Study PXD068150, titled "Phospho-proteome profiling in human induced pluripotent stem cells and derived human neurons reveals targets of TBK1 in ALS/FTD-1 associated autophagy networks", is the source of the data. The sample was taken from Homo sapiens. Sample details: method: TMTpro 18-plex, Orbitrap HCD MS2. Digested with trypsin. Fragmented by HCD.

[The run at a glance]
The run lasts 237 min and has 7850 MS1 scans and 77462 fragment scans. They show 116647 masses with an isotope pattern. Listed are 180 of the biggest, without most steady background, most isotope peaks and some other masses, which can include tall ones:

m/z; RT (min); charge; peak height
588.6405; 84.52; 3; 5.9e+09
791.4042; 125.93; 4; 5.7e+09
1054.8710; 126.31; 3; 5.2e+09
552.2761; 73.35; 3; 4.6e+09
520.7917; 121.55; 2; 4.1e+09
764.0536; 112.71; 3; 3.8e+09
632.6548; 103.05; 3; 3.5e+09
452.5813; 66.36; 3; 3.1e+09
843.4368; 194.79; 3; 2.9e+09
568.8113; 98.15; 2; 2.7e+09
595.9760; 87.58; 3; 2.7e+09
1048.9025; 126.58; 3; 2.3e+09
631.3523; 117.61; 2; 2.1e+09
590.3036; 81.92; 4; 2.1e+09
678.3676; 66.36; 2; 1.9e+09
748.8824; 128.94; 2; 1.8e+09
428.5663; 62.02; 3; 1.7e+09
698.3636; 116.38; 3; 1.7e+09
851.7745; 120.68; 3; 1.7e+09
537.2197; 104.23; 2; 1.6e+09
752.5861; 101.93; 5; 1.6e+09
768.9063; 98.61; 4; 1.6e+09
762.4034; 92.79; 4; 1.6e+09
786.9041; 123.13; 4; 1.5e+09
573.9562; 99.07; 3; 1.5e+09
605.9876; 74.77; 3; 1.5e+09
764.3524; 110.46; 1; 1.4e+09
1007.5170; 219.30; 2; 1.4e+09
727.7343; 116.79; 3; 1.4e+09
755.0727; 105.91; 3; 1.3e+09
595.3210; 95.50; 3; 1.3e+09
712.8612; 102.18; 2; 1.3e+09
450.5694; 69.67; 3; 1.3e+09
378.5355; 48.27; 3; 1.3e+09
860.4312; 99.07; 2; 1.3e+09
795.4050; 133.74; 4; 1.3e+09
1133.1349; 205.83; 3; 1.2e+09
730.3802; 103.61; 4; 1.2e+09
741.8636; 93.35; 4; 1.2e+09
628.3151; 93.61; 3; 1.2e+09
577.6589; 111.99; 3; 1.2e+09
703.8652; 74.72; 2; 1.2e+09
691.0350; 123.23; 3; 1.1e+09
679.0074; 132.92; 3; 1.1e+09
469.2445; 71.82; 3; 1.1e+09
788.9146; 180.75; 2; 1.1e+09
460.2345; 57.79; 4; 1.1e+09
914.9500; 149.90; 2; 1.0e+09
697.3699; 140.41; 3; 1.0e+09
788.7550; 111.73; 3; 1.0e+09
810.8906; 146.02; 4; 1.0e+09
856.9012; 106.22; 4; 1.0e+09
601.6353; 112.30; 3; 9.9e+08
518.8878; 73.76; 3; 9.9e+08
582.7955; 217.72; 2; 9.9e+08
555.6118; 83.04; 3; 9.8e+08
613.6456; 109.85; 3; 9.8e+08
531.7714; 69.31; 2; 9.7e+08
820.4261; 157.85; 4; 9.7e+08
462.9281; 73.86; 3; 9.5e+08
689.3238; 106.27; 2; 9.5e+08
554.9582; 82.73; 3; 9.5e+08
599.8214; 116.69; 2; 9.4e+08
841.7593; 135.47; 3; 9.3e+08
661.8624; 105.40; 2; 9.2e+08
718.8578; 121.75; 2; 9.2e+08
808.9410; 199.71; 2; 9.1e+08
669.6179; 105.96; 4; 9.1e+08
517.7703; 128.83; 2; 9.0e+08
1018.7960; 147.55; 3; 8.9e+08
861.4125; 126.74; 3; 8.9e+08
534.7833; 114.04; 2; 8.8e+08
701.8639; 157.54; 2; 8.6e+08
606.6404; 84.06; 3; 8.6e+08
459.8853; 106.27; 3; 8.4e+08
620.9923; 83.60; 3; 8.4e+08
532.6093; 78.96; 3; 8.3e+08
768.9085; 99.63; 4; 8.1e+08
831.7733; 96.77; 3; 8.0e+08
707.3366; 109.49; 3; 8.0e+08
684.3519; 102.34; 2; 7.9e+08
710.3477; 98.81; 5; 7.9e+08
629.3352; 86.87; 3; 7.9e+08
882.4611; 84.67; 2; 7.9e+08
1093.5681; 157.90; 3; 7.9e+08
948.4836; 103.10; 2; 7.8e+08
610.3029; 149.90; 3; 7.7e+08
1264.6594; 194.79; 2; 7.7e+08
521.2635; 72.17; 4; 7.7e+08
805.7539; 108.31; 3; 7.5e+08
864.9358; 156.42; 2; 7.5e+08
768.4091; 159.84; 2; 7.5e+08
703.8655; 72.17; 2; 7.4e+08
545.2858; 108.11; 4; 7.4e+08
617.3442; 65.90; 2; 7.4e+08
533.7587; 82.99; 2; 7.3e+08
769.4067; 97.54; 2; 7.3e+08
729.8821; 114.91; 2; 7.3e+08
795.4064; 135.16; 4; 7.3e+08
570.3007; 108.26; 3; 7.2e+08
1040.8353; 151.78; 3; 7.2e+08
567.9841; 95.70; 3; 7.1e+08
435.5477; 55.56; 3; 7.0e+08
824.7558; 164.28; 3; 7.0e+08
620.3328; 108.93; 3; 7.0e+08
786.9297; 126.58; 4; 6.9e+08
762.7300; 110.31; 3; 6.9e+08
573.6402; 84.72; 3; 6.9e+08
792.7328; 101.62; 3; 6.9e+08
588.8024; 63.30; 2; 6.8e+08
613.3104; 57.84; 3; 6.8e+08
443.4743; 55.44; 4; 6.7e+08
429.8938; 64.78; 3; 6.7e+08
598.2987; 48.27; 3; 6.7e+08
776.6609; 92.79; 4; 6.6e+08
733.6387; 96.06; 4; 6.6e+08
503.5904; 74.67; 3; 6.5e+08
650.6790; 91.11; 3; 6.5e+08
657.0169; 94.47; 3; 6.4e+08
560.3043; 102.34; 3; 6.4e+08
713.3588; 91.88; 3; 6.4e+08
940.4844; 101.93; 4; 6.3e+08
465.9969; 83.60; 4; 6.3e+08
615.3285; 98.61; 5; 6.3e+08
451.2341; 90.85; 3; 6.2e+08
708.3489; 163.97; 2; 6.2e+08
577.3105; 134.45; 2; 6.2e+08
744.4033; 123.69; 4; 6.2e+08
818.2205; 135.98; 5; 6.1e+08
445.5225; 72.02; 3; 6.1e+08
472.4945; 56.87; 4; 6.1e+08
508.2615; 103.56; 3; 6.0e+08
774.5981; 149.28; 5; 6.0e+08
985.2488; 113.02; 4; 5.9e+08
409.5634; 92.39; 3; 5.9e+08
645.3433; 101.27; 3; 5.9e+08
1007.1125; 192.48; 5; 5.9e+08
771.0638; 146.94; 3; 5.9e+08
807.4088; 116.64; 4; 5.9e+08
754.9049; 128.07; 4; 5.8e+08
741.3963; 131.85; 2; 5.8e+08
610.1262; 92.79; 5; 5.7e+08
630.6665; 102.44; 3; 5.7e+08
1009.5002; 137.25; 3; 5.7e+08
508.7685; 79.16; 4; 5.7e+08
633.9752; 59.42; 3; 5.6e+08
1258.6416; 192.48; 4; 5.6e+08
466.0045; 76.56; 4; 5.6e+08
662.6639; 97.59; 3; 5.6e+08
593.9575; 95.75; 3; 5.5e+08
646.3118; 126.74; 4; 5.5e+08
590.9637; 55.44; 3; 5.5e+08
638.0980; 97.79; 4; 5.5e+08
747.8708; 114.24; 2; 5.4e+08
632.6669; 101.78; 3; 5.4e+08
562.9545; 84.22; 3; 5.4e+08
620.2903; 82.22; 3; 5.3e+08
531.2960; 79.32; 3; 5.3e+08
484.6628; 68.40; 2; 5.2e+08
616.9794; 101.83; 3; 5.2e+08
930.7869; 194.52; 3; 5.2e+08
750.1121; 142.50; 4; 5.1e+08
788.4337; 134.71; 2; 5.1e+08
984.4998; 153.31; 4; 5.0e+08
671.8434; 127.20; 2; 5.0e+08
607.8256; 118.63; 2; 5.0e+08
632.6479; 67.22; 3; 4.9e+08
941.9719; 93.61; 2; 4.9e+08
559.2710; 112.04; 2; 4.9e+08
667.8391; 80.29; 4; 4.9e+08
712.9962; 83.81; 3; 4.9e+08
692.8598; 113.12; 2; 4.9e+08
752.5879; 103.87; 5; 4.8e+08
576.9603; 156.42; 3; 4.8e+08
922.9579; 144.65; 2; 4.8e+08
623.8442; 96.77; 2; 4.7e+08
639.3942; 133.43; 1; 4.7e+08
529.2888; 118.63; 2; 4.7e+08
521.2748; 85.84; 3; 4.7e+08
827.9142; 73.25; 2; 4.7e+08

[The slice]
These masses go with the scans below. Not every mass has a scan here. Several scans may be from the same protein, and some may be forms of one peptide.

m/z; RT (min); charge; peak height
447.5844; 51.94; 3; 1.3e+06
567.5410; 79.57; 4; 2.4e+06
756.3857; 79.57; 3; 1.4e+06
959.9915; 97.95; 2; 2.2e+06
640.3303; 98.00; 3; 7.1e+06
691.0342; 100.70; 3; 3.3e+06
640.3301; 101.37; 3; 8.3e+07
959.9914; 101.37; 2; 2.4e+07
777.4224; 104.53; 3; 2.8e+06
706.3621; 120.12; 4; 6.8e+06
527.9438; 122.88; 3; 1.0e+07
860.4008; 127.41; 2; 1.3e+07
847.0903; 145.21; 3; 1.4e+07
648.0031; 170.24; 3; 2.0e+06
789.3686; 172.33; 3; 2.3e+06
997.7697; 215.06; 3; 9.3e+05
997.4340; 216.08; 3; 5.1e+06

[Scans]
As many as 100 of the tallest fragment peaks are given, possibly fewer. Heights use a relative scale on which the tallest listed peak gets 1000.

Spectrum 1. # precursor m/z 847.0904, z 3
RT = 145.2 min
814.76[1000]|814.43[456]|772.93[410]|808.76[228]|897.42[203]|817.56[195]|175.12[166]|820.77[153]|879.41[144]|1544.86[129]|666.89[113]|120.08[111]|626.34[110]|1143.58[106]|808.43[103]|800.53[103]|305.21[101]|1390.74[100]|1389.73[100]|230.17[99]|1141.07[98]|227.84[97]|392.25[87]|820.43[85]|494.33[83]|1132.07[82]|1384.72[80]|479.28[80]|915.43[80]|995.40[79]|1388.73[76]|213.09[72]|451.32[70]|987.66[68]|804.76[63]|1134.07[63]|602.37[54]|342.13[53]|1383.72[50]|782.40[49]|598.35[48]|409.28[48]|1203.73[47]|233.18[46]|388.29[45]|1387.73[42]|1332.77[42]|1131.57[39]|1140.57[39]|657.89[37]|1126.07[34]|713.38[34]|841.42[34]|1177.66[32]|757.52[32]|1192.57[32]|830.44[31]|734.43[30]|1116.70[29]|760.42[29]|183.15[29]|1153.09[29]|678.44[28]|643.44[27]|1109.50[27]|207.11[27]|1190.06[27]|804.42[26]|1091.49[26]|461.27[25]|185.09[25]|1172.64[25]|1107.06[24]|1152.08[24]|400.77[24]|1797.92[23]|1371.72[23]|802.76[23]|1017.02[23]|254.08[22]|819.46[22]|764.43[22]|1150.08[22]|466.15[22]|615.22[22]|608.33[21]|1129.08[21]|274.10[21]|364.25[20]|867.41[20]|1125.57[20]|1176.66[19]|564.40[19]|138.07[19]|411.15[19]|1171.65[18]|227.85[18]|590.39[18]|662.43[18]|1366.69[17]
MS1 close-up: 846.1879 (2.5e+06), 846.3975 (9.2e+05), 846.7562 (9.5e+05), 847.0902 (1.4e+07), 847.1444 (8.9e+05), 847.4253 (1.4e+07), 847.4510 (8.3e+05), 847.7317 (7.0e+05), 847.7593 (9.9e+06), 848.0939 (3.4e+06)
Best hit: (+304.21)-SSFSS(+79.97)DPDESEGIPLK(+304.21)R (0.95)
Assignments: 175.12 (y1); 817.56 (y4); 409.28 (y4++); 987.66 (y6); 494.33 (y6++); 1116.70 (y7); 1203.73 (y8); 602.37 (y8++); 1332.77 (y9); 666.89 (y9++); 1544.86 (y11); 772.93 (y11++); 830.44 (y12++); 392.25 (b1); 479.28 (b2); 626.34 (b3); 713.38 (b4); 995.40 (b6); 590.39 (y2-NH3); 800.53 (y4-NH3); 400.77 (y4-NH3++); 657.89 (y9-H2O++); 764.43 (y11-NH3++); 461.27 (b2-H2O); 608.33 (b3-H2O); 782.40 (b5-H3PO4); 897.42 (b6-H3PO4); 1109.50 (b8-H3PO4); 364.25 (a1); 598.35 (a3); 814.43 (p-H3PO4+++); 841.42 (p-NH3+++); 185.09 (int. DP-CO); 213.09 (int. DP); 274.10 (int. SEG); 342.13 (int. PDE); 615.22 (int. PDESEG); 643.44 (int. PLK(+304.21)); 120.08 (immonium F); 305.21 (intact tag); 814.76 (p-H3PO4+++ isotope)

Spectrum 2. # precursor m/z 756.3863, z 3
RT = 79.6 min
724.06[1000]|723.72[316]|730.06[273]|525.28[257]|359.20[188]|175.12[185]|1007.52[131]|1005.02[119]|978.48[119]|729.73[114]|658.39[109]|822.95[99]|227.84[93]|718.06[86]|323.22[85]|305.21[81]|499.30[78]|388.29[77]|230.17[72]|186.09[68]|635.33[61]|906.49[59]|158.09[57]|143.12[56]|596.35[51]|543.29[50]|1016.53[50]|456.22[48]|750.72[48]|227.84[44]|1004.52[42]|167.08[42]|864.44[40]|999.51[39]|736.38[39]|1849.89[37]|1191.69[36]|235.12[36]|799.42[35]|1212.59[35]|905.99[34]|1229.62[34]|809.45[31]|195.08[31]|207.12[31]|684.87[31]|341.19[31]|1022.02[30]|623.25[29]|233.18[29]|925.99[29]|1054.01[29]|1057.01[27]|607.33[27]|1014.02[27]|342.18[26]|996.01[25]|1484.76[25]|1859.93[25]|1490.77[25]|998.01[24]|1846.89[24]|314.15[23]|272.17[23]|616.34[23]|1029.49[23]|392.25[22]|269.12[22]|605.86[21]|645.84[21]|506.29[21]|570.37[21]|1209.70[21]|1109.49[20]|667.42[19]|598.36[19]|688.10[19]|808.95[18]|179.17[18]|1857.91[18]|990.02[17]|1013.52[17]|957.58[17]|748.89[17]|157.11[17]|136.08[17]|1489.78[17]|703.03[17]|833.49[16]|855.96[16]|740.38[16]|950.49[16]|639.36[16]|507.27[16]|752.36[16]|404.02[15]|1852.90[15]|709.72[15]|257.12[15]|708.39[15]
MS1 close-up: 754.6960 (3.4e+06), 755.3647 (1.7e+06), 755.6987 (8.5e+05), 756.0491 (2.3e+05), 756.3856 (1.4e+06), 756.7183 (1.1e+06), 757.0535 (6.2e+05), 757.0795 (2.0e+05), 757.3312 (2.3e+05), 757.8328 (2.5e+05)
Best hit: (+304.21)-SNETQNPHK(+304.21)PS(+79.97)PSR (0.99)
Assignments: 175.12 (y1); 359.20 (y3); 623.25 (y5); 392.25 (b1); 506.29 (b2); 635.33 (b3); 736.38 (b4); 864.44 (b5); 978.48 (b6); 1212.59 (b8); 822.95 (b9++); 157.11 (y1-H2O); 158.09 (y1-NH3); 341.19 (y3-H2O); 342.18 (y3-NH3); 525.28 (y5-H3PO4); 957.58 (y6-H3PO4); 1191.69 (y8-H3PO4); 596.35 (y8-H3PO4++); 905.99 (b11-H3PO4++); 607.33 (a3); 708.39 (a4); 950.49 (a6); 723.72 (p-H3PO4+++); 667.42 (int. PHK(+304.21)); 305.21 (intact tag); 906.49 (b11-H3PO4++ isotope)

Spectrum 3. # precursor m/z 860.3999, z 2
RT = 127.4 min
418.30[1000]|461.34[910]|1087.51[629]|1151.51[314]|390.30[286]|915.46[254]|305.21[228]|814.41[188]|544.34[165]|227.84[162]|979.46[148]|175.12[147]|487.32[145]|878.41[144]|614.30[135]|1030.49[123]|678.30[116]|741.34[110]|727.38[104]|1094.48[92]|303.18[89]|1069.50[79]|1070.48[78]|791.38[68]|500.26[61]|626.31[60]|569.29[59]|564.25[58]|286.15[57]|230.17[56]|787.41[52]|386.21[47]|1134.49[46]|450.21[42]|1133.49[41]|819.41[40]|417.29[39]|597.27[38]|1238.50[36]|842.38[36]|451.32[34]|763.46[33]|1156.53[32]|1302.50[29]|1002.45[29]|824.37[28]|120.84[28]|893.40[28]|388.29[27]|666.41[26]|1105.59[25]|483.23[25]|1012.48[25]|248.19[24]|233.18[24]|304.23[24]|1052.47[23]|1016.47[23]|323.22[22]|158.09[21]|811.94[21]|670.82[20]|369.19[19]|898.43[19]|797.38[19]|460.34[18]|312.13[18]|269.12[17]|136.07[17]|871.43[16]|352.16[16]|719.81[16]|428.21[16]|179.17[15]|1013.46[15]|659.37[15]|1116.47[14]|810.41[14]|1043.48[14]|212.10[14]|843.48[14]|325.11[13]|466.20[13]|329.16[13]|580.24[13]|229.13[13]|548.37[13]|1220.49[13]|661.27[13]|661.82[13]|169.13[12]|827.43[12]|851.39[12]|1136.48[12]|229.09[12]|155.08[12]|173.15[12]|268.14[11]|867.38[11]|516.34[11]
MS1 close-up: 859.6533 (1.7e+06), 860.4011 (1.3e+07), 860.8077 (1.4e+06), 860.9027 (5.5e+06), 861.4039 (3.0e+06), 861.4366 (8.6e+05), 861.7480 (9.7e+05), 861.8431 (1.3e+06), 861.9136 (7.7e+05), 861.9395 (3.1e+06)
Best hit: (+304.21)-LC(+47.98)GDTSLNNM(+15.99)QR (0.90)
Assignments: 175.12 (y1); 303.18 (y2); 450.21 (y3); 564.25 (y4); 678.30 (y5); 791.38 (y6); 878.41 (y7); 979.46 (y8); 1094.48 (y9); 1151.51 (y10); 1302.50 (y11); 418.30 (b1); 569.29 (b2); 626.31 (b3); 741.34 (b4); 842.38 (b5); 158.09 (y1-NH3); 286.15 (y2-NH3); 386.21 (y3-CH4SO); 500.26 (y4-CH4SO); 614.30 (y5-CH4SO); 661.27 (y5-NH3); 727.38 (y6-CH4SO); 814.41 (y7-CH4SO); 915.46 (y8-CH4SO); 1030.49 (y9-CH4SO); 1087.51 (y10-CH4SO); 1133.49 (y10-H2O); 1134.49 (y10-NH3); 1238.50 (y11-CH4SO); 824.37 (b5-H2O); 390.30 (a1); 851.39 (p-H2O++); 229.09 (int. NN); 305.21 (intact tag)

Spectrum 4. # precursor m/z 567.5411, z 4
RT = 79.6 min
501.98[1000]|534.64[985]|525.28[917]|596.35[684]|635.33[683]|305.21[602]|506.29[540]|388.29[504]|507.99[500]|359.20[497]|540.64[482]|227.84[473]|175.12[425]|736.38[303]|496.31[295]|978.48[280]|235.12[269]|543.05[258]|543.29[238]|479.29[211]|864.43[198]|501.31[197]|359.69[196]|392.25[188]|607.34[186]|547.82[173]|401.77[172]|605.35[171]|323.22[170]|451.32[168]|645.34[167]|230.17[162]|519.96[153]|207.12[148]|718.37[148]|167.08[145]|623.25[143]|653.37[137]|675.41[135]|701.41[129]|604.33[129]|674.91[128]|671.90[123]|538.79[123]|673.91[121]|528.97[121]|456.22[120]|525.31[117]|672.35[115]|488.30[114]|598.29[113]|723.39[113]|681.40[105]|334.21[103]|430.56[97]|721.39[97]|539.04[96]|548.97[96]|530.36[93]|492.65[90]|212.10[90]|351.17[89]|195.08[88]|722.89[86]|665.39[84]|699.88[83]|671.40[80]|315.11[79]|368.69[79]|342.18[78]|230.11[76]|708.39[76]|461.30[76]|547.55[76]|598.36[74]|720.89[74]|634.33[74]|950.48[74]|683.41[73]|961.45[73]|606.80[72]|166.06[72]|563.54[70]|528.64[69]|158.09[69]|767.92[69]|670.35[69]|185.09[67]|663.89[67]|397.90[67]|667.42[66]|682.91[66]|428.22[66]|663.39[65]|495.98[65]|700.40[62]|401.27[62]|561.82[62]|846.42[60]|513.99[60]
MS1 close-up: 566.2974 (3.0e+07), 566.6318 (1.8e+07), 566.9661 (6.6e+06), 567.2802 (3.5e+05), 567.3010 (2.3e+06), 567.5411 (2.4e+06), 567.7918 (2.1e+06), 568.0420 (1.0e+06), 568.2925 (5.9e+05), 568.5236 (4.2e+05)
The same neutral mass as scan 2, in a different charge state and at about the same time. The peaks in common include that scan's b2, b3, b4, b5, b6, y1, y3 and y5.
Best hit: (+304.21)-SNETQNPHK(+304.21)PS(+79.97)PSR (0.99)
Assignments: 175.12 (y1); 359.20 (y3); 623.25 (y5); 645.34 (y8++); 430.56 (y8+++); 392.25 (b1); 506.29 (b2); 635.33 (b3); 736.38 (b4); 864.43 (b5); 978.48 (b6); 606.80 (b8++); 548.97 (b9+++); 158.09 (y1-NH3); 342.18 (y3-NH3); 428.22 (y4-H3PO4); 525.28 (y5-H3PO4); 479.29 (y6-H3PO4++); 547.82 (y7-H3PO4++); 596.35 (y8-H3PO4++); 653.37 (y9-H3PO4++); 767.92 (y11-H3PO4++); 718.37 (b4-H2O); 846.42 (b5-H2O); 961.45 (b6-NH3); 598.29 (b8-NH3++); 607.34 (a3); 708.39 (a4); 950.48 (a6); 543.05 (p-H3PO4++++); 667.42 (int. PHK(+304.21)); 305.21 (intact tag)

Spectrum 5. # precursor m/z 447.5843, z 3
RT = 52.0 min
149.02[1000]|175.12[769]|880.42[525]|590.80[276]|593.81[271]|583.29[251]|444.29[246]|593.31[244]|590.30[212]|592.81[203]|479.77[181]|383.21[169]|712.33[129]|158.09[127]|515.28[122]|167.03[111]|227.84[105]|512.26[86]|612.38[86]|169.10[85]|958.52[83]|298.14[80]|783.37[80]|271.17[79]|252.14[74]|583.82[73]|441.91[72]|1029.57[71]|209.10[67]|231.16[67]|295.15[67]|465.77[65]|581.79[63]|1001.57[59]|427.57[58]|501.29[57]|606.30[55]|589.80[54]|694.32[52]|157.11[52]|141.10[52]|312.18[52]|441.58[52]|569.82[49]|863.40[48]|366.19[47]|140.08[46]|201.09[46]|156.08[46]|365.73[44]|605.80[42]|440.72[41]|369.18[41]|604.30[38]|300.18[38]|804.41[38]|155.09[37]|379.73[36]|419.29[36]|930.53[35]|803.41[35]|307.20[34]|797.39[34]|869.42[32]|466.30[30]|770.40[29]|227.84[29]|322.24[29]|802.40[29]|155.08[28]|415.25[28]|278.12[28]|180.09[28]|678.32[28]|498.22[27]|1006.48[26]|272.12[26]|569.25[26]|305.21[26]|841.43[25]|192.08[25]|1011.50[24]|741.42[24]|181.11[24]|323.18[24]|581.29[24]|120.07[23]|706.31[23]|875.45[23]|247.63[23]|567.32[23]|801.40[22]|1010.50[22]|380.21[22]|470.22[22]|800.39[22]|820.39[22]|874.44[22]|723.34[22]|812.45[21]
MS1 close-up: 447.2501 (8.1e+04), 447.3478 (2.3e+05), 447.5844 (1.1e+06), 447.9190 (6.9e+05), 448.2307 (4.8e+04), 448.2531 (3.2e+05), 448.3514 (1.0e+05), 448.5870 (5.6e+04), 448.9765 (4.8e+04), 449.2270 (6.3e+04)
Best hit: (+304.21)-RPAEAEAHR (0.99)
Assignments: 175.12 (y1); 312.18 (y2); 383.21 (y3); 512.26 (y4); 583.29 (y5); 712.33 (y6); 783.37 (y7); 880.42 (y8); 440.72 (y8++); 231.16 (b1++); 379.73 (b4++); 415.25 (b5++); 958.52 (b6); 479.77 (b6++); 1029.57 (b7); 515.28 (b7++); 583.82 (b8++); 157.11 (y1-H2O); 158.09 (y1-NH3); 295.15 (y2-NH3); 366.19 (y3-NH3); 247.63 (y4-H2O++); 694.32 (y6-H2O); 863.40 (y8-NH3); 271.17 (b2-NH3++); 612.38 (b3-NH3); 741.42 (b4-NH3); 812.45 (b5-NH3); 930.53 (a6); 1001.57 (a7); 441.58 (p-H2O+++); 441.91 (p-NH3+++); 141.10 (int. PA-CO); 169.10 (int. PA); 181.11 (int. AH-CO); 201.09 (int. AE); 209.10 (int. AH); 272.12 (int. AEA); 298.14 (int. PAE); 369.18 (int. PAEA); 498.22 (int. PAEAE); 569.25 (int. PAEAEA); 305.21 (intact tag)

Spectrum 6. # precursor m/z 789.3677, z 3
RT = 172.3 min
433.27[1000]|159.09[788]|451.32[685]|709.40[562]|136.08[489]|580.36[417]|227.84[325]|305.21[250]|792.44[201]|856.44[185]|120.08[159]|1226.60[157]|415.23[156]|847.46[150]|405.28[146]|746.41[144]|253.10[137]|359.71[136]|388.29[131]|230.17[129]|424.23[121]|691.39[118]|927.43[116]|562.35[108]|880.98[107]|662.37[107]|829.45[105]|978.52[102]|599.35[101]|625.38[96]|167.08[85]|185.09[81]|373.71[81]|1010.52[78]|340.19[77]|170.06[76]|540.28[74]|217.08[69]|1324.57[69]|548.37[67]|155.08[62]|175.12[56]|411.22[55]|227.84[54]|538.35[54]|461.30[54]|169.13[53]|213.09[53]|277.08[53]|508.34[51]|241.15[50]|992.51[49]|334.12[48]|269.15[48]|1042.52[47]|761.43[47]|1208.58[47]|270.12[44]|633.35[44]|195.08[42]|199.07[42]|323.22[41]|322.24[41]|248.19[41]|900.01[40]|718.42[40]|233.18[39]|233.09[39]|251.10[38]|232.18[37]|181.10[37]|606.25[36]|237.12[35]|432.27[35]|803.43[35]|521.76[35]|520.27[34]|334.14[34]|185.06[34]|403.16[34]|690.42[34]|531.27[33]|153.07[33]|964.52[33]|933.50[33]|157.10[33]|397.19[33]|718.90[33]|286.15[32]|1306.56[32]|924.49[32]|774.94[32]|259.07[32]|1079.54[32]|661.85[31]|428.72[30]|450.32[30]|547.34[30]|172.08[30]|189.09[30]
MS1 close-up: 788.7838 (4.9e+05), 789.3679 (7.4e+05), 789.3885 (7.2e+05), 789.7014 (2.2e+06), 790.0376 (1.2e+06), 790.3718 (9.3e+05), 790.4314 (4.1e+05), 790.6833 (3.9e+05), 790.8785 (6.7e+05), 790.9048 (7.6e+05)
Best hit: (+304.21)-QPS(+79.97)FTYSEWM(+15.99)EEK(+304.21) (0.99)
Assignments: 451.32 (y1); 580.36 (y2); 709.40 (y3); 856.44 (y4); 428.72 (y4++); 1042.52 (y5); 521.76 (y5++); 433.27 (b1); 1324.57 (b8); 562.35 (y2-H2O); 691.39 (y3-H2O); 792.44 (y4-CH4SO); 978.52 (y5-CH4SO); 599.35 (b3-H3PO4); 746.41 (b4-H3PO4); 847.46 (b5-H3PO4); 927.43 (b5-H2O); 1010.52 (b6-H3PO4); 1226.60 (b8-H3PO4); 1306.56 (b8-H2O); 405.28 (a1); 189.09 (int. SE-CO); 199.07 (int. SE-H2O); 217.08 (int. SE); 233.09 (int. YS-H2O); 251.10 (int. YS); 259.07 (int. M(+15.99)E-H2O); 277.08 (int. M(+15.99)E); 334.12 (int. WM(+15.99)); 403.16 (int. SEW); 120.08 (immonium F); 136.08 (immonium Y); 159.09 (immonium W); 305.21 (intact tag)

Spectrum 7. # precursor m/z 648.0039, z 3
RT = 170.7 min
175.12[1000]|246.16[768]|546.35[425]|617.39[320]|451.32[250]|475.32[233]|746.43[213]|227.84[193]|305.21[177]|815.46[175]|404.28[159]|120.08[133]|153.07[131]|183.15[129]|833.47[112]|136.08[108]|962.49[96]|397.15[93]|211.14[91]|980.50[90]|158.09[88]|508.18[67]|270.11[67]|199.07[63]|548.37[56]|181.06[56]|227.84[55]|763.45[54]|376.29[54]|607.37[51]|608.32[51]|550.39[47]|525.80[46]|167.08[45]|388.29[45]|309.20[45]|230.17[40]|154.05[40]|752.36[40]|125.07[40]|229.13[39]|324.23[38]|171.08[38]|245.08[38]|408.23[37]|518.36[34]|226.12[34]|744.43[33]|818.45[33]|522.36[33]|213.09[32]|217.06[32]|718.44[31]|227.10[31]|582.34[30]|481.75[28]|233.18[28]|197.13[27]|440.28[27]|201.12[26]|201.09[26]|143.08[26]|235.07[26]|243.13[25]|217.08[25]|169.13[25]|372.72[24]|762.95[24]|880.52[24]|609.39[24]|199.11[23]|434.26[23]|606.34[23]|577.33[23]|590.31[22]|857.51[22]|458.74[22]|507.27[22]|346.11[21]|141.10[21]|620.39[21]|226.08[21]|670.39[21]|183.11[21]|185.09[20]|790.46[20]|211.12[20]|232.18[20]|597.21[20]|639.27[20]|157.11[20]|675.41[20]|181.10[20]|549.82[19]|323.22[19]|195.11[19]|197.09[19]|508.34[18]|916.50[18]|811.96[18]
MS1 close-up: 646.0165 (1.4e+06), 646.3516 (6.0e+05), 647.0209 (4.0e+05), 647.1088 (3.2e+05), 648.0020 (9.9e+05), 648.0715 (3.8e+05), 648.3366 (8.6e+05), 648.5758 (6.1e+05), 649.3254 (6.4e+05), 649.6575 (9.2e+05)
Best hit: (+304.21)-VAAAESM(+15.99)PLLLEC(+47.98)AR (0.90)
Assignments: 175.12 (y1); 246.16 (y2); 397.15 (y3); 639.27 (y5); 752.36 (y6); 962.49 (y8); 481.75 (y8++); 404.28 (b1); 475.32 (b2); 546.35 (b3); 617.39 (b4); 746.43 (b5); 833.47 (b6); 980.50 (b7); 157.11 (y1-H2O); 158.09 (y1-NH3); 229.13 (y2-NH3); 508.18 (y4-H2O); 815.46 (b6-H2O); 916.50 (b7-CH4SO); 376.29 (a1); 518.36 (a3); 718.44 (a5); 143.08 (int. AA); 183.15 (int. PL-CO); 199.07 (int. ES-H2O); 201.09 (int. AE); 211.14 (int. PL); 217.06 (int. SM(+15.99)-H2O); 217.08 (int. ES); 235.07 (int. SM(+15.99)); 243.13 (int. LE); 324.23 (int. PLL); 305.21 (intact tag)

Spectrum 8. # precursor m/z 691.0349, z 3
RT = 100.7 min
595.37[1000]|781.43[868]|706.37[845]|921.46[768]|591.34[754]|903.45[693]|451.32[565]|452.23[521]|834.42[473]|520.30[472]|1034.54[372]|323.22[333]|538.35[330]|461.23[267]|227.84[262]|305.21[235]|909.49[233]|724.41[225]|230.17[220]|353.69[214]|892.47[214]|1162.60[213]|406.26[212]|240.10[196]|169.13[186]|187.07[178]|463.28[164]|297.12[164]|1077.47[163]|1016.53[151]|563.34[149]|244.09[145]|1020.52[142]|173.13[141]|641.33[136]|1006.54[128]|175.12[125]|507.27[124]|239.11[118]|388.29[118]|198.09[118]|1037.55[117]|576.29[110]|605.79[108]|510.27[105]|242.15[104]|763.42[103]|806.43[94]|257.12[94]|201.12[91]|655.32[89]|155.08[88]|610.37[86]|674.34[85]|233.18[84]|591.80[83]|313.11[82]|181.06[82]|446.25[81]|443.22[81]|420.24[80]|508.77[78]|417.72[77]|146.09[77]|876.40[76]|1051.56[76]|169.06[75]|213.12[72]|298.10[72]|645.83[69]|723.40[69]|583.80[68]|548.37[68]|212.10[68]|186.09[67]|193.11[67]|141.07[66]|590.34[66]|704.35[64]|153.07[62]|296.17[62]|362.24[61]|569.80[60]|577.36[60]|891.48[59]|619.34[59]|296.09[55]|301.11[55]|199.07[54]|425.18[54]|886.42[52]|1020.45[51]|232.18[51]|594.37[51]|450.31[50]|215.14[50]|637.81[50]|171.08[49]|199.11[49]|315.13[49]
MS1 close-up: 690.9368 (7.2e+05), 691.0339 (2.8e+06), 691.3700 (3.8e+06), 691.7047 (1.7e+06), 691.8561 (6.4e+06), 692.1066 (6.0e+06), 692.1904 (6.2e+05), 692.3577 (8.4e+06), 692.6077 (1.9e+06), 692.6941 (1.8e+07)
Best hit: (+304.21)-TGGADQSLQQGEGSK(+304.21) (0.99)
Assignments: 451.32 (y1); 538.35 (y2); 595.37 (y3); 724.41 (y4); 781.43 (y5); 909.49 (y6); 1037.55 (y7); 619.34 (y9++); 406.26 (b1); 463.28 (b2); 520.30 (b3); 591.34 (b4); 706.37 (b5); 834.42 (b6); 921.46 (b7); 1034.54 (b8); 1162.60 (b9); 577.36 (y3-H2O); 763.42 (y5-H2O); 891.48 (y6-H2O); 892.47 (y6-NH3); 446.25 (y6-H2O++); 1020.52 (y7-NH3); 510.27 (y7-H2O++); 903.45 (b7-H2O); 1016.53 (b8-H2O); 563.34 (a4); 806.43 (a6); 1006.54 (a8); 173.13 (int. SL-CO); 186.09 (int. QG); 187.07 (int. AD); 201.12 (int. SL); 242.15 (int. LQ); 244.09 (int. DQ); 257.12 (int. QQ); 301.11 (int. GGAD); 315.13 (int. ADQ); 305.21 (intact tag)

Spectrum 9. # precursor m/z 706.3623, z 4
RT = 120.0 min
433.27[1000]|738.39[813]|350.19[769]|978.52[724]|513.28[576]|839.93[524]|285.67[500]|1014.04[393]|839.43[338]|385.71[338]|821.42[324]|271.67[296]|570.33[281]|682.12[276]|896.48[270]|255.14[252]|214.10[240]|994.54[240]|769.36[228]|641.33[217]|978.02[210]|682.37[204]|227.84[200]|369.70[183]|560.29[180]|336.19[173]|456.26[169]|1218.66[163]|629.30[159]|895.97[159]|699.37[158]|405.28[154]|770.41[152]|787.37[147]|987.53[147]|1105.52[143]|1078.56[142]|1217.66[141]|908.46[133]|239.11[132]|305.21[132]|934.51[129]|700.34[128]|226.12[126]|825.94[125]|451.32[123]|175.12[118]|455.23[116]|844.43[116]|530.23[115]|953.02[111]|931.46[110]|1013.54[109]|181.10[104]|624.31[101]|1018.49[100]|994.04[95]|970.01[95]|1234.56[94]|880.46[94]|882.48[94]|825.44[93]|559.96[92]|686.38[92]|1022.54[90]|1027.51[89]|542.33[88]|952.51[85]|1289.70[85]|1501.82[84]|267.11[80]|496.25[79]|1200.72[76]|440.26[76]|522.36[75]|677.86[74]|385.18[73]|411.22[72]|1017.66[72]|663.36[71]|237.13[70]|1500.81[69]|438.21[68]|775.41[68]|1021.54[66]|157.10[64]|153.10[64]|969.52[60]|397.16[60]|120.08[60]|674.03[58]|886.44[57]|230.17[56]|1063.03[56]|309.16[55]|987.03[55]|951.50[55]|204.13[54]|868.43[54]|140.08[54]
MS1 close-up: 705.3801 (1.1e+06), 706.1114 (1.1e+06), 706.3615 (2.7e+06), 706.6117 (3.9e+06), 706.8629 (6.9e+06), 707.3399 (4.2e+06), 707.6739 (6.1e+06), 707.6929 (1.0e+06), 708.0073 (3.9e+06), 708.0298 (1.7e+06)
Best hit: (+304.21)-QHEAPSNRPLNELLT(+79.97)PQGPSPR (0.99)
Assignments: 175.12 (y1); 456.26 (y4); 513.28 (y5); 641.33 (y6); 738.39 (y7); 369.70 (y7++); 433.27 (b1); 570.33 (b2); 285.67 (b2++); 699.37 (b3); 350.19 (b3++); 770.41 (b4); 385.71 (b4++); 839.43 (b12++); 559.96 (b12+++); 895.97 (b13++); 952.51 (b14++); 255.14 (y2-NH3); 496.25 (y5-NH3); 624.31 (y6-NH3); 821.42 (y8-H3PO4); 411.22 (y8-H3PO4++); 934.51 (y9-H3PO4); 629.30 (y11-NH3++); 1500.81 (y14-H3PO4); 978.02 (y18-H3PO4++); 1018.49 (y18-NH3++); 1013.54 (y19-H3PO4++); 994.04 (b15-H3PO4++); 405.28 (a1); 542.33 (a2); 226.12 (int. PQ); 239.11 (int. HE-CO); 267.11 (int. HE); 455.23 (int. PSNR); 305.21 (intact tag); 560.29 (b12+++ isotope); 839.93 (b12++ isotope); 896.48 (b13++ isotope); 953.02 (b14++ isotope); 1501.82 (y14-H3PO4 isotope)

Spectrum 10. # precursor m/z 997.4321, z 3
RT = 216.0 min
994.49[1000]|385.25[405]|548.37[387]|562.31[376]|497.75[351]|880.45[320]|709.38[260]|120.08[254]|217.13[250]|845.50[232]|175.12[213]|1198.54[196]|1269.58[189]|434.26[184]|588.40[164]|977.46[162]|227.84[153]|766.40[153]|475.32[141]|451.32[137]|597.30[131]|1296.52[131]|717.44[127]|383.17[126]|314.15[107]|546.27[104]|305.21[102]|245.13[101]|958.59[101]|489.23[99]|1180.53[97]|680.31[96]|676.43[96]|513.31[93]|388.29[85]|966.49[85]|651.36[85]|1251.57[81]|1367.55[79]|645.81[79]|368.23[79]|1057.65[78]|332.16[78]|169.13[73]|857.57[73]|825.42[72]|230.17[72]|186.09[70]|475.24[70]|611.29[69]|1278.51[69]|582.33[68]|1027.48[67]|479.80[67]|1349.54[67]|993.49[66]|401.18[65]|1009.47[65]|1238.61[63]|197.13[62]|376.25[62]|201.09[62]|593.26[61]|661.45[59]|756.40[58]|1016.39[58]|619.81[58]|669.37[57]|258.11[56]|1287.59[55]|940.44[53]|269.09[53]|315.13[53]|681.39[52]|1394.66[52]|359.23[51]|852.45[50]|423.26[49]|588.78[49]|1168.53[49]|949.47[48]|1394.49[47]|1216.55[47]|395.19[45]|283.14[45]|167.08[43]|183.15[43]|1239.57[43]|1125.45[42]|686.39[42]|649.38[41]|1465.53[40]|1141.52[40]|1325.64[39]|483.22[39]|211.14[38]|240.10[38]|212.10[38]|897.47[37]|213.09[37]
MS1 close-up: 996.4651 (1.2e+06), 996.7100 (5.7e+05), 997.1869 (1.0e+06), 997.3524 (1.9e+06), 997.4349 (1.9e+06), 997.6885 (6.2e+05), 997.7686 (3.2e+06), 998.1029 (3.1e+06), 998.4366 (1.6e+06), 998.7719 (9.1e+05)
Best hit: (+304.21)-EQFGNNPFSSLAGNSDS(+79.97)SSS(+79.97)QPLR (0.75); (+304.21)-EQFGNNPFSSLAGNS(+79.97)DSSSS(+79.97)QPLR (0.20)
Assignments (first sequence): 175.12 (y1); 385.25 (y3); 513.31 (y4); 680.31 (y5); 1394.49 (y12); 1465.53 (y13); 434.26 (b1); 562.31 (b2); 709.38 (b3); 766.40 (b4); 880.45 (b5); 994.49 (b6); 1238.61 (b8); 1325.64 (b9); 368.23 (y3-NH3); 582.33 (y5-H3PO4); 669.37 (y6-H3PO4); 756.40 (y7-H3PO4); 1125.45 (y10-H3PO4); 1296.52 (y12-H3PO4); 1367.55 (y13-H3PO4); 977.46 (b6-NH3); 1394.66 (b10-H2O); 681.39 (a3); 852.45 (a5); 966.49 (a6); 314.15 (int. PFS-H2O); 332.16 (int. PFS); 120.08 (immonium F); 305.21 (intact tag)

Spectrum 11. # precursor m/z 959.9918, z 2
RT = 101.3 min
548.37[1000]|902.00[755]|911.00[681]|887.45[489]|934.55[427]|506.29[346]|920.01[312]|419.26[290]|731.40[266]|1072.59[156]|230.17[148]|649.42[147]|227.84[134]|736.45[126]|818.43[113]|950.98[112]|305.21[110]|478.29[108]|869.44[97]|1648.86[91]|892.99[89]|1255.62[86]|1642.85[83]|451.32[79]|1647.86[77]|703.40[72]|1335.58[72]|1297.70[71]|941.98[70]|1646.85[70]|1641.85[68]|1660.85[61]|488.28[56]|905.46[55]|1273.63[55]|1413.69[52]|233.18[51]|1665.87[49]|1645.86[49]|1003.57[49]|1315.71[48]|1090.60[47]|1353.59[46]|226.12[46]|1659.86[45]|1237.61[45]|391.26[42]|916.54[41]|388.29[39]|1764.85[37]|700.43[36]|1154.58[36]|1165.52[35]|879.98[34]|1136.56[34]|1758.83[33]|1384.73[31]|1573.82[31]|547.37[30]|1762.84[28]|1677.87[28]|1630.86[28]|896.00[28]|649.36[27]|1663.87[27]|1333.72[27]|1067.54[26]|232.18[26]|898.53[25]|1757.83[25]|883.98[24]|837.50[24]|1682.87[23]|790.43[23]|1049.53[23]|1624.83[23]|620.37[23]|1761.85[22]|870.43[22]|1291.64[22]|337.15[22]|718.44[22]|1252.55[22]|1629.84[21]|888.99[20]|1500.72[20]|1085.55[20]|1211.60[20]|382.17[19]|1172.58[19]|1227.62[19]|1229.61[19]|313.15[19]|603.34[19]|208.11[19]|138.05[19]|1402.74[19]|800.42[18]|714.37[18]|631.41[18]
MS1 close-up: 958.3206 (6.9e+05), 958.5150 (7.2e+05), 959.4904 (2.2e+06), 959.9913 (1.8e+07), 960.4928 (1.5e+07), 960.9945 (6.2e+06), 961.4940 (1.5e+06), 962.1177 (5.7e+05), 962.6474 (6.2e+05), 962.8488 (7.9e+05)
Best hit: (+304.21)-NSPQSS(+79.97)PTSTPK(+304.21) (0.99)
Assignments: 451.32 (y1); 548.37 (y2); 649.42 (y3); 736.45 (y4); 837.50 (y5); 934.55 (y6); 1413.69 (y10); 1500.72 (y11); 419.26 (b1); 506.29 (b2); 603.34 (b3); 731.40 (b4); 818.43 (b5); 631.41 (y3-H2O); 718.44 (y4-H2O); 916.54 (y6-H2O); 1003.57 (y7-H3PO4); 1090.60 (y8-H3PO4); 1315.71 (y10-H3PO4); 1402.74 (y11-H3PO4); 488.28 (b2-H2O); 714.37 (b4-NH3); 800.42 (b5-H2O); 887.45 (b6-H3PO4); 1085.55 (b8-H3PO4); 1165.52 (b8-H2O); 1172.58 (b9-H3PO4); 1252.55 (b9-H2O); 1273.63 (b10-H3PO4); 1353.59 (b10-H2O); 391.26 (a1); 478.29 (a2); 703.40 (a4); 790.43 (a5); 911.00 (p-H3PO4++); 950.98 (p-H2O++); 226.12 (int. PQ); 313.15 (int. SPQ); 305.21 (intact tag)

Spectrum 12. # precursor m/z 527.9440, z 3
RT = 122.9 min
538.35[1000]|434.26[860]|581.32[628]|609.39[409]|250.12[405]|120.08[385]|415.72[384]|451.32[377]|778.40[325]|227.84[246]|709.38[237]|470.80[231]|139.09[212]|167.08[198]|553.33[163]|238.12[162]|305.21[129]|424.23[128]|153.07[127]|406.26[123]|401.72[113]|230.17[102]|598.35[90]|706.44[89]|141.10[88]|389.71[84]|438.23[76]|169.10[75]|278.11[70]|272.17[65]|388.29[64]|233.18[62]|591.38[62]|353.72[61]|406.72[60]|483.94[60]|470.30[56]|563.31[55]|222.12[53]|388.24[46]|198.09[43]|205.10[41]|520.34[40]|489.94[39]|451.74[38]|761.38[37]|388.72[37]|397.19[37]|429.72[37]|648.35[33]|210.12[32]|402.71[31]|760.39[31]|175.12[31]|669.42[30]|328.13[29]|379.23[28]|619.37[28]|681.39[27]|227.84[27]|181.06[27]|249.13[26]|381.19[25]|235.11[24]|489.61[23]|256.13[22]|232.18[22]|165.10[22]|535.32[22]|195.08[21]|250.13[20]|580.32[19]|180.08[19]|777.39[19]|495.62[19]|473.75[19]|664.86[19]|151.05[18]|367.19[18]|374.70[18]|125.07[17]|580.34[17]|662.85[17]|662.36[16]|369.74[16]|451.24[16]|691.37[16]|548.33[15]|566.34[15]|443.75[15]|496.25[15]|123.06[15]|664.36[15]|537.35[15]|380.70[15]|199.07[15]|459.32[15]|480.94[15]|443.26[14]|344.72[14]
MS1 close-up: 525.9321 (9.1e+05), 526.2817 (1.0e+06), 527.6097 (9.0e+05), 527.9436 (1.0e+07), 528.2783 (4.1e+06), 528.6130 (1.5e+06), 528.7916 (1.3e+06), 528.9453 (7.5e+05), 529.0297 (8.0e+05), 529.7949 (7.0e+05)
Best hit: (+304.21)-EFQS(+79.97)PASK(+304.21) (0.99)
Assignments: 451.32 (y1); 538.35 (y2); 609.39 (y3); 706.44 (y4); 353.72 (y4++); 434.26 (b1); 581.32 (b2); 709.38 (b3); 520.34 (y2-H2O); 591.38 (y3-H2O); 344.72 (y4-H2O++); 388.24 (y5-H3PO4++); 563.31 (b2-H2O); 691.37 (b3-H2O); 778.40 (b4-H3PO4); 406.26 (a1); 553.33 (a2); 681.39 (a3); 141.10 (int. PA-CO); 169.10 (int. PA); 238.12 (int. PAS-H2O); 256.13 (int. PAS); 120.08 (immonium F); 305.21 (intact tag)

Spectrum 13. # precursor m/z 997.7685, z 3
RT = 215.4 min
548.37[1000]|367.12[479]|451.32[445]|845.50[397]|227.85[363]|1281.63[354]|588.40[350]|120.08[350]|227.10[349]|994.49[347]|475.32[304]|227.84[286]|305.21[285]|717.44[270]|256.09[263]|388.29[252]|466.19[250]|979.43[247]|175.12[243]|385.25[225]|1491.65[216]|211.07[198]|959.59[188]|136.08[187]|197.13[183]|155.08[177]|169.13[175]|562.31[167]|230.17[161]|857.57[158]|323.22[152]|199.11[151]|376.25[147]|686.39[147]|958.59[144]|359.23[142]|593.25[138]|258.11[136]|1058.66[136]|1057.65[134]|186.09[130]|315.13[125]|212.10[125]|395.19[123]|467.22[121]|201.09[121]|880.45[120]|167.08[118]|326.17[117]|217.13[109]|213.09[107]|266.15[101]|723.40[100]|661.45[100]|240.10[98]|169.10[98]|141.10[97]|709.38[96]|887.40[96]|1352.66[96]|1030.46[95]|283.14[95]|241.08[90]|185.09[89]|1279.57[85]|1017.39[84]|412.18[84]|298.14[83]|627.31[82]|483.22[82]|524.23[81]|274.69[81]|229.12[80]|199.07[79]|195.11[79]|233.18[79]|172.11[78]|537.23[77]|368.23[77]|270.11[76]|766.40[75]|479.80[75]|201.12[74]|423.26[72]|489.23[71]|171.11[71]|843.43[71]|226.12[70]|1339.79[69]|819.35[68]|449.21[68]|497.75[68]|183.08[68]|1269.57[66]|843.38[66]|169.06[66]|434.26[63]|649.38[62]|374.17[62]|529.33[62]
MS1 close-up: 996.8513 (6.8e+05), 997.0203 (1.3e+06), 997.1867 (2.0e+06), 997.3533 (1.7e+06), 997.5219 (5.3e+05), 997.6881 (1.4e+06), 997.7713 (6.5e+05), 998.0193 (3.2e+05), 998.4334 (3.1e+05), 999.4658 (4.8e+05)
Best hit: (+304.21)-EQFGNNPFSSLAGNS(+79.97)DS(+79.97)SSSQPLR selected as M+1 (0.25); (+304.21)-EQFGNNPFSSLAGNS(+79.97)DSS(+79.97)SSQPLR selected as M+1 (0.15); (+304.21)-EQFGNNPFSSLAGNS(+79.97)DSSS(+79.97)SQPLR selected as M+1 (0.05); (+304.21)-EQFGNNPFSS(+79.97)LAGNSDS(+79.97)SSSQPLR selected as M+1 (0.05)
Assignments (first sequence): 175.12 (y1); 385.25 (y3); 434.26 (b1); 562.31 (b2); 709.38 (b3); 766.40 (b4); 880.45 (b5); 994.49 (b6); 368.23 (y3-NH3); 843.43 (y8-H3PO4); 120.08 (immonium F); 305.21 (intact tag)

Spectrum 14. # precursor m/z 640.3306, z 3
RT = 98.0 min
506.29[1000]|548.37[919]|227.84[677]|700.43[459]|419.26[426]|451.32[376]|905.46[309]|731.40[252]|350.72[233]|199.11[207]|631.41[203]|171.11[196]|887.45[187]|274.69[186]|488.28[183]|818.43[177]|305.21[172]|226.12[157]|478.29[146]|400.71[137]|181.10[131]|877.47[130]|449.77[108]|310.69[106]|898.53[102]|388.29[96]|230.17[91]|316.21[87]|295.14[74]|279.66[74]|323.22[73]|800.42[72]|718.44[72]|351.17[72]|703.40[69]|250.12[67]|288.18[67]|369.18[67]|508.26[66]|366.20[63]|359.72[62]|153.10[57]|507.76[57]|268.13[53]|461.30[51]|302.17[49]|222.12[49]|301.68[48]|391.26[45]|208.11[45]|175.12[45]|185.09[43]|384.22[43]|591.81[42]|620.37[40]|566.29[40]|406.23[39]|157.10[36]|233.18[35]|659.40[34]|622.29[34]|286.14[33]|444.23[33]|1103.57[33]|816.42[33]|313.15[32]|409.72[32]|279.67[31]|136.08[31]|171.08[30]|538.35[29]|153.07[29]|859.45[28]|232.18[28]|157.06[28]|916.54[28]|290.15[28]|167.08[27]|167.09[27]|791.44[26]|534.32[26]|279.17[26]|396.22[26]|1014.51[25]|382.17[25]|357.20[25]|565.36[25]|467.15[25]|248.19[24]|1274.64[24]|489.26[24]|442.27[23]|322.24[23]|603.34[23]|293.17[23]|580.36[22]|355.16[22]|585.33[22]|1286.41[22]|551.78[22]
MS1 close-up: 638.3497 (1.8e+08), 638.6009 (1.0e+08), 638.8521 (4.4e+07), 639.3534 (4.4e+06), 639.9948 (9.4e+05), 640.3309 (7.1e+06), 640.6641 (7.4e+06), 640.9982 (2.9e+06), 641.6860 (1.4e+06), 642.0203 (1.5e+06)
Same neutral mass as scan 11, in a different charge state, but 3 min earlier. A modification may sit on another residue here, which would move the fragments between the two sites. The peaks in common include that scan's b1, b2, b3, b4, b5, y1 and y2.
Best hit: (+304.21)-NSPQSSPTST(+79.97)PK(+304.21) (0.98)
Assignments: 451.32 (y1); 548.37 (y2); 274.69 (y2++); 816.42 (y4); 1014.51 (y6); 507.76 (y6++); 419.26 (b1); 506.29 (b2); 603.34 (b3); 731.40 (b4); 818.43 (b5); 905.46 (b6); 1103.57 (b8); 631.41 (y3-H3PO4); 316.21 (y3-H3PO4++); 718.44 (y4-H3PO4); 359.72 (y4-H3PO4++); 916.54 (y6-H3PO4); 488.28 (b2-H2O); 489.26 (b2-NH3); 585.33 (b3-H2O); 800.42 (b5-H2O); 887.45 (b6-H2O); 391.26 (a1); 478.29 (a2); 703.40 (a4); 877.47 (a6); 157.10 (int. SP-CO); 167.08 (int. SP-H2O); 171.11 (int. PT-CO); 181.10 (int. PT-H2O); 185.09 (int. SP); 199.11 (int. PT); 226.12 (int. PQ); 268.13 (int. SPT-H2O); 286.14 (int. SPT); 295.14 (int. SPQ-H2O); 313.15 (int. SPQ); 467.15 (int. PTST(+79.97)); 305.21 (intact tag); 508.26 (y6++ isotope)

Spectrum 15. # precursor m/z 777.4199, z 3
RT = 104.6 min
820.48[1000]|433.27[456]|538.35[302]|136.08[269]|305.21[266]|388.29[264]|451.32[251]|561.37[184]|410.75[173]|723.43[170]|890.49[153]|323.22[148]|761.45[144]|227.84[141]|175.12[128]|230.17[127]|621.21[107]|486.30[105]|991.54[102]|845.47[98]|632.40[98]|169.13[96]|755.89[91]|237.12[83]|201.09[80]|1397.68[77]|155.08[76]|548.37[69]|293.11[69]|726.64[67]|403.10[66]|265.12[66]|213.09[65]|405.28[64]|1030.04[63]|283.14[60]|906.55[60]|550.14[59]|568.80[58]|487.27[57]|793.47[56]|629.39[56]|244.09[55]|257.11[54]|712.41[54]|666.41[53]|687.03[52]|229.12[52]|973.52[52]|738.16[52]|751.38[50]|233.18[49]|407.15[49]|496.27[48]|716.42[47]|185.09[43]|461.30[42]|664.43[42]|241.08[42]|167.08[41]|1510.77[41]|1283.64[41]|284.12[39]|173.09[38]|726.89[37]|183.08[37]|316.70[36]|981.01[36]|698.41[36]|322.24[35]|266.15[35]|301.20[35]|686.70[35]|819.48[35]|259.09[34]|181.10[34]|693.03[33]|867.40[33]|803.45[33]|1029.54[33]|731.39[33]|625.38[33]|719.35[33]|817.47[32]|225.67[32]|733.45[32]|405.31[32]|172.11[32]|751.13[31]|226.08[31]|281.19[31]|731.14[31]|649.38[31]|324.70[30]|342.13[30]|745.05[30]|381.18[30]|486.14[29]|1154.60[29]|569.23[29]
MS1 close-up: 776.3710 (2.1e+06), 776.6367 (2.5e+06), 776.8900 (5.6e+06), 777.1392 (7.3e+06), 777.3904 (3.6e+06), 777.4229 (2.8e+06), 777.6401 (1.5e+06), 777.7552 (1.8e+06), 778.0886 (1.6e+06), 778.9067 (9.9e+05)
Best hit: K(+304.21)QAEETYENIPGQSK(+304.21) (0.99)
Assignments: 451.32 (y1); 538.35 (y2); 666.41 (y3); 723.43 (y4); 820.48 (y5); 410.75 (y5++); 561.37 (b2); 281.19 (b2++); 632.40 (b3); 316.70 (b3++); 761.45 (b4); 890.49 (b5); 991.54 (b6); 496.27 (b6++); 1154.60 (b7); 1283.64 (b8); 1397.68 (b9); 1510.77 (b10); 755.89 (b10++); 649.38 (y3-NH3); 324.70 (y3-H2O++); 803.45 (y5-NH3); 973.52 (b6-H2O); 487.27 (b6-H2O++); 568.80 (b7-H2O++); 405.31 (a1); 733.45 (a4); 155.08 (int. PG); 173.09 (int. AE-CO); 183.08 (int. AE-H2O); 201.09 (int. AE); 226.08 (int. EN-H2O); 237.12 (int. TY-CO); 241.08 (int. EE-H2O); 244.09 (int. EN); 259.09 (int. EE); 265.12 (int. TY); 283.14 (int. PGQ); 293.11 (int. YE); 407.15 (int. YEN); 136.08 (immonium Y); 305.21 (intact tag)

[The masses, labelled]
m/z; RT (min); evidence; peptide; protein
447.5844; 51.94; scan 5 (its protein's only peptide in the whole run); (+304.21)-RPAEAEAHR; FLOT2 (rests on one peptide)
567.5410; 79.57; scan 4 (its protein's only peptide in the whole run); (+304.21)-SNETQNPHK(+304.21)PS(+79.97)PSR; PRIMPOL (rests on one peptide)
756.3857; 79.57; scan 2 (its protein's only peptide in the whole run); (+304.21)-SNETQNPHK(+304.21)PS(+79.97)PSR; PRIMPOL (rests on one peptide)
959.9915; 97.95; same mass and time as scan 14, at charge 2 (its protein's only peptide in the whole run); (+304.21)-NSPQSSPTST(+79.97)PK(+304.21); IVNS1ABP (rests on one peptide)
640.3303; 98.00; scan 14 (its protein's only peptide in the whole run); (+304.21)-NSPQSSPTST(+79.97)PK(+304.21); IVNS1ABP (rests on one peptide)
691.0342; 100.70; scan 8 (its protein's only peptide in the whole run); (+304.21)-TGGADQSLQQGEGSK(+304.21); SRP19 (rests on one peptide)
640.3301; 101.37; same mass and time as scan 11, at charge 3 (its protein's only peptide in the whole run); (+304.21)-NSPQSS(+79.97)PTSTPK(+304.21); IVNS1ABP (rests on one peptide)
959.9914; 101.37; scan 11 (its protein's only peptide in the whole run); (+304.21)-NSPQSS(+79.97)PTSTPK(+304.21); IVNS1ABP (rests on one peptide)
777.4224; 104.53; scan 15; K(+304.21)QAEETYENIPGQSK(+304.21); IPO5
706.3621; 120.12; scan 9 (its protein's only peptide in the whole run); (+304.21)-QHEAPSNRPLNELLT(+79.97)PQGPSPR; ARAF (rests on one peptide)
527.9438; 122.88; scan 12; (+304.21)-EFQS(+79.97)PASK(+304.21); TUT1
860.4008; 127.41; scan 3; (+304.21)-LC(+47.98)GDTSLNNM(+15.99)QR; IPO5
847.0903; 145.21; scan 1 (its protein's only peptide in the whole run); (+304.21)-SSFSS(+79.97)DPDESEGIPLK(+304.21)R; MKI67 (rests on one peptide)
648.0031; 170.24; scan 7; (+304.21)-VAAAESM(+15.99)PLLLEC(+47.98)AR; IPO5
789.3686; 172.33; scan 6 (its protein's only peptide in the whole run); (+304.21)-QPS(+79.97)FTYSEWM(+15.99)EEK(+304.21); PTPN5 (rests on one peptide)
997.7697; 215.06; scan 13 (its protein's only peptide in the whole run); (+304.21)-EQFGNNPFSSLAGNS(+79.97)DS(+79.97)SSSQPLR selected as M+1 (only a guess); UBQLN4, if the peptide is right (rests on one peptide)
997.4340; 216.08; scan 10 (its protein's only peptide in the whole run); (+304.21)-EQFGNNPFSSLAGNSDS(+79.97)SSS(+79.97)QPLR (site uncertain); UBQLN4 (rests on one peptide)

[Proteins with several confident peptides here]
- Scans 3, 7 and 15: 3 peptides of Importin-5 (IPO5, O00410). These scans cover residues 27-41, 265-276 and 721-735 of its 1097 residues.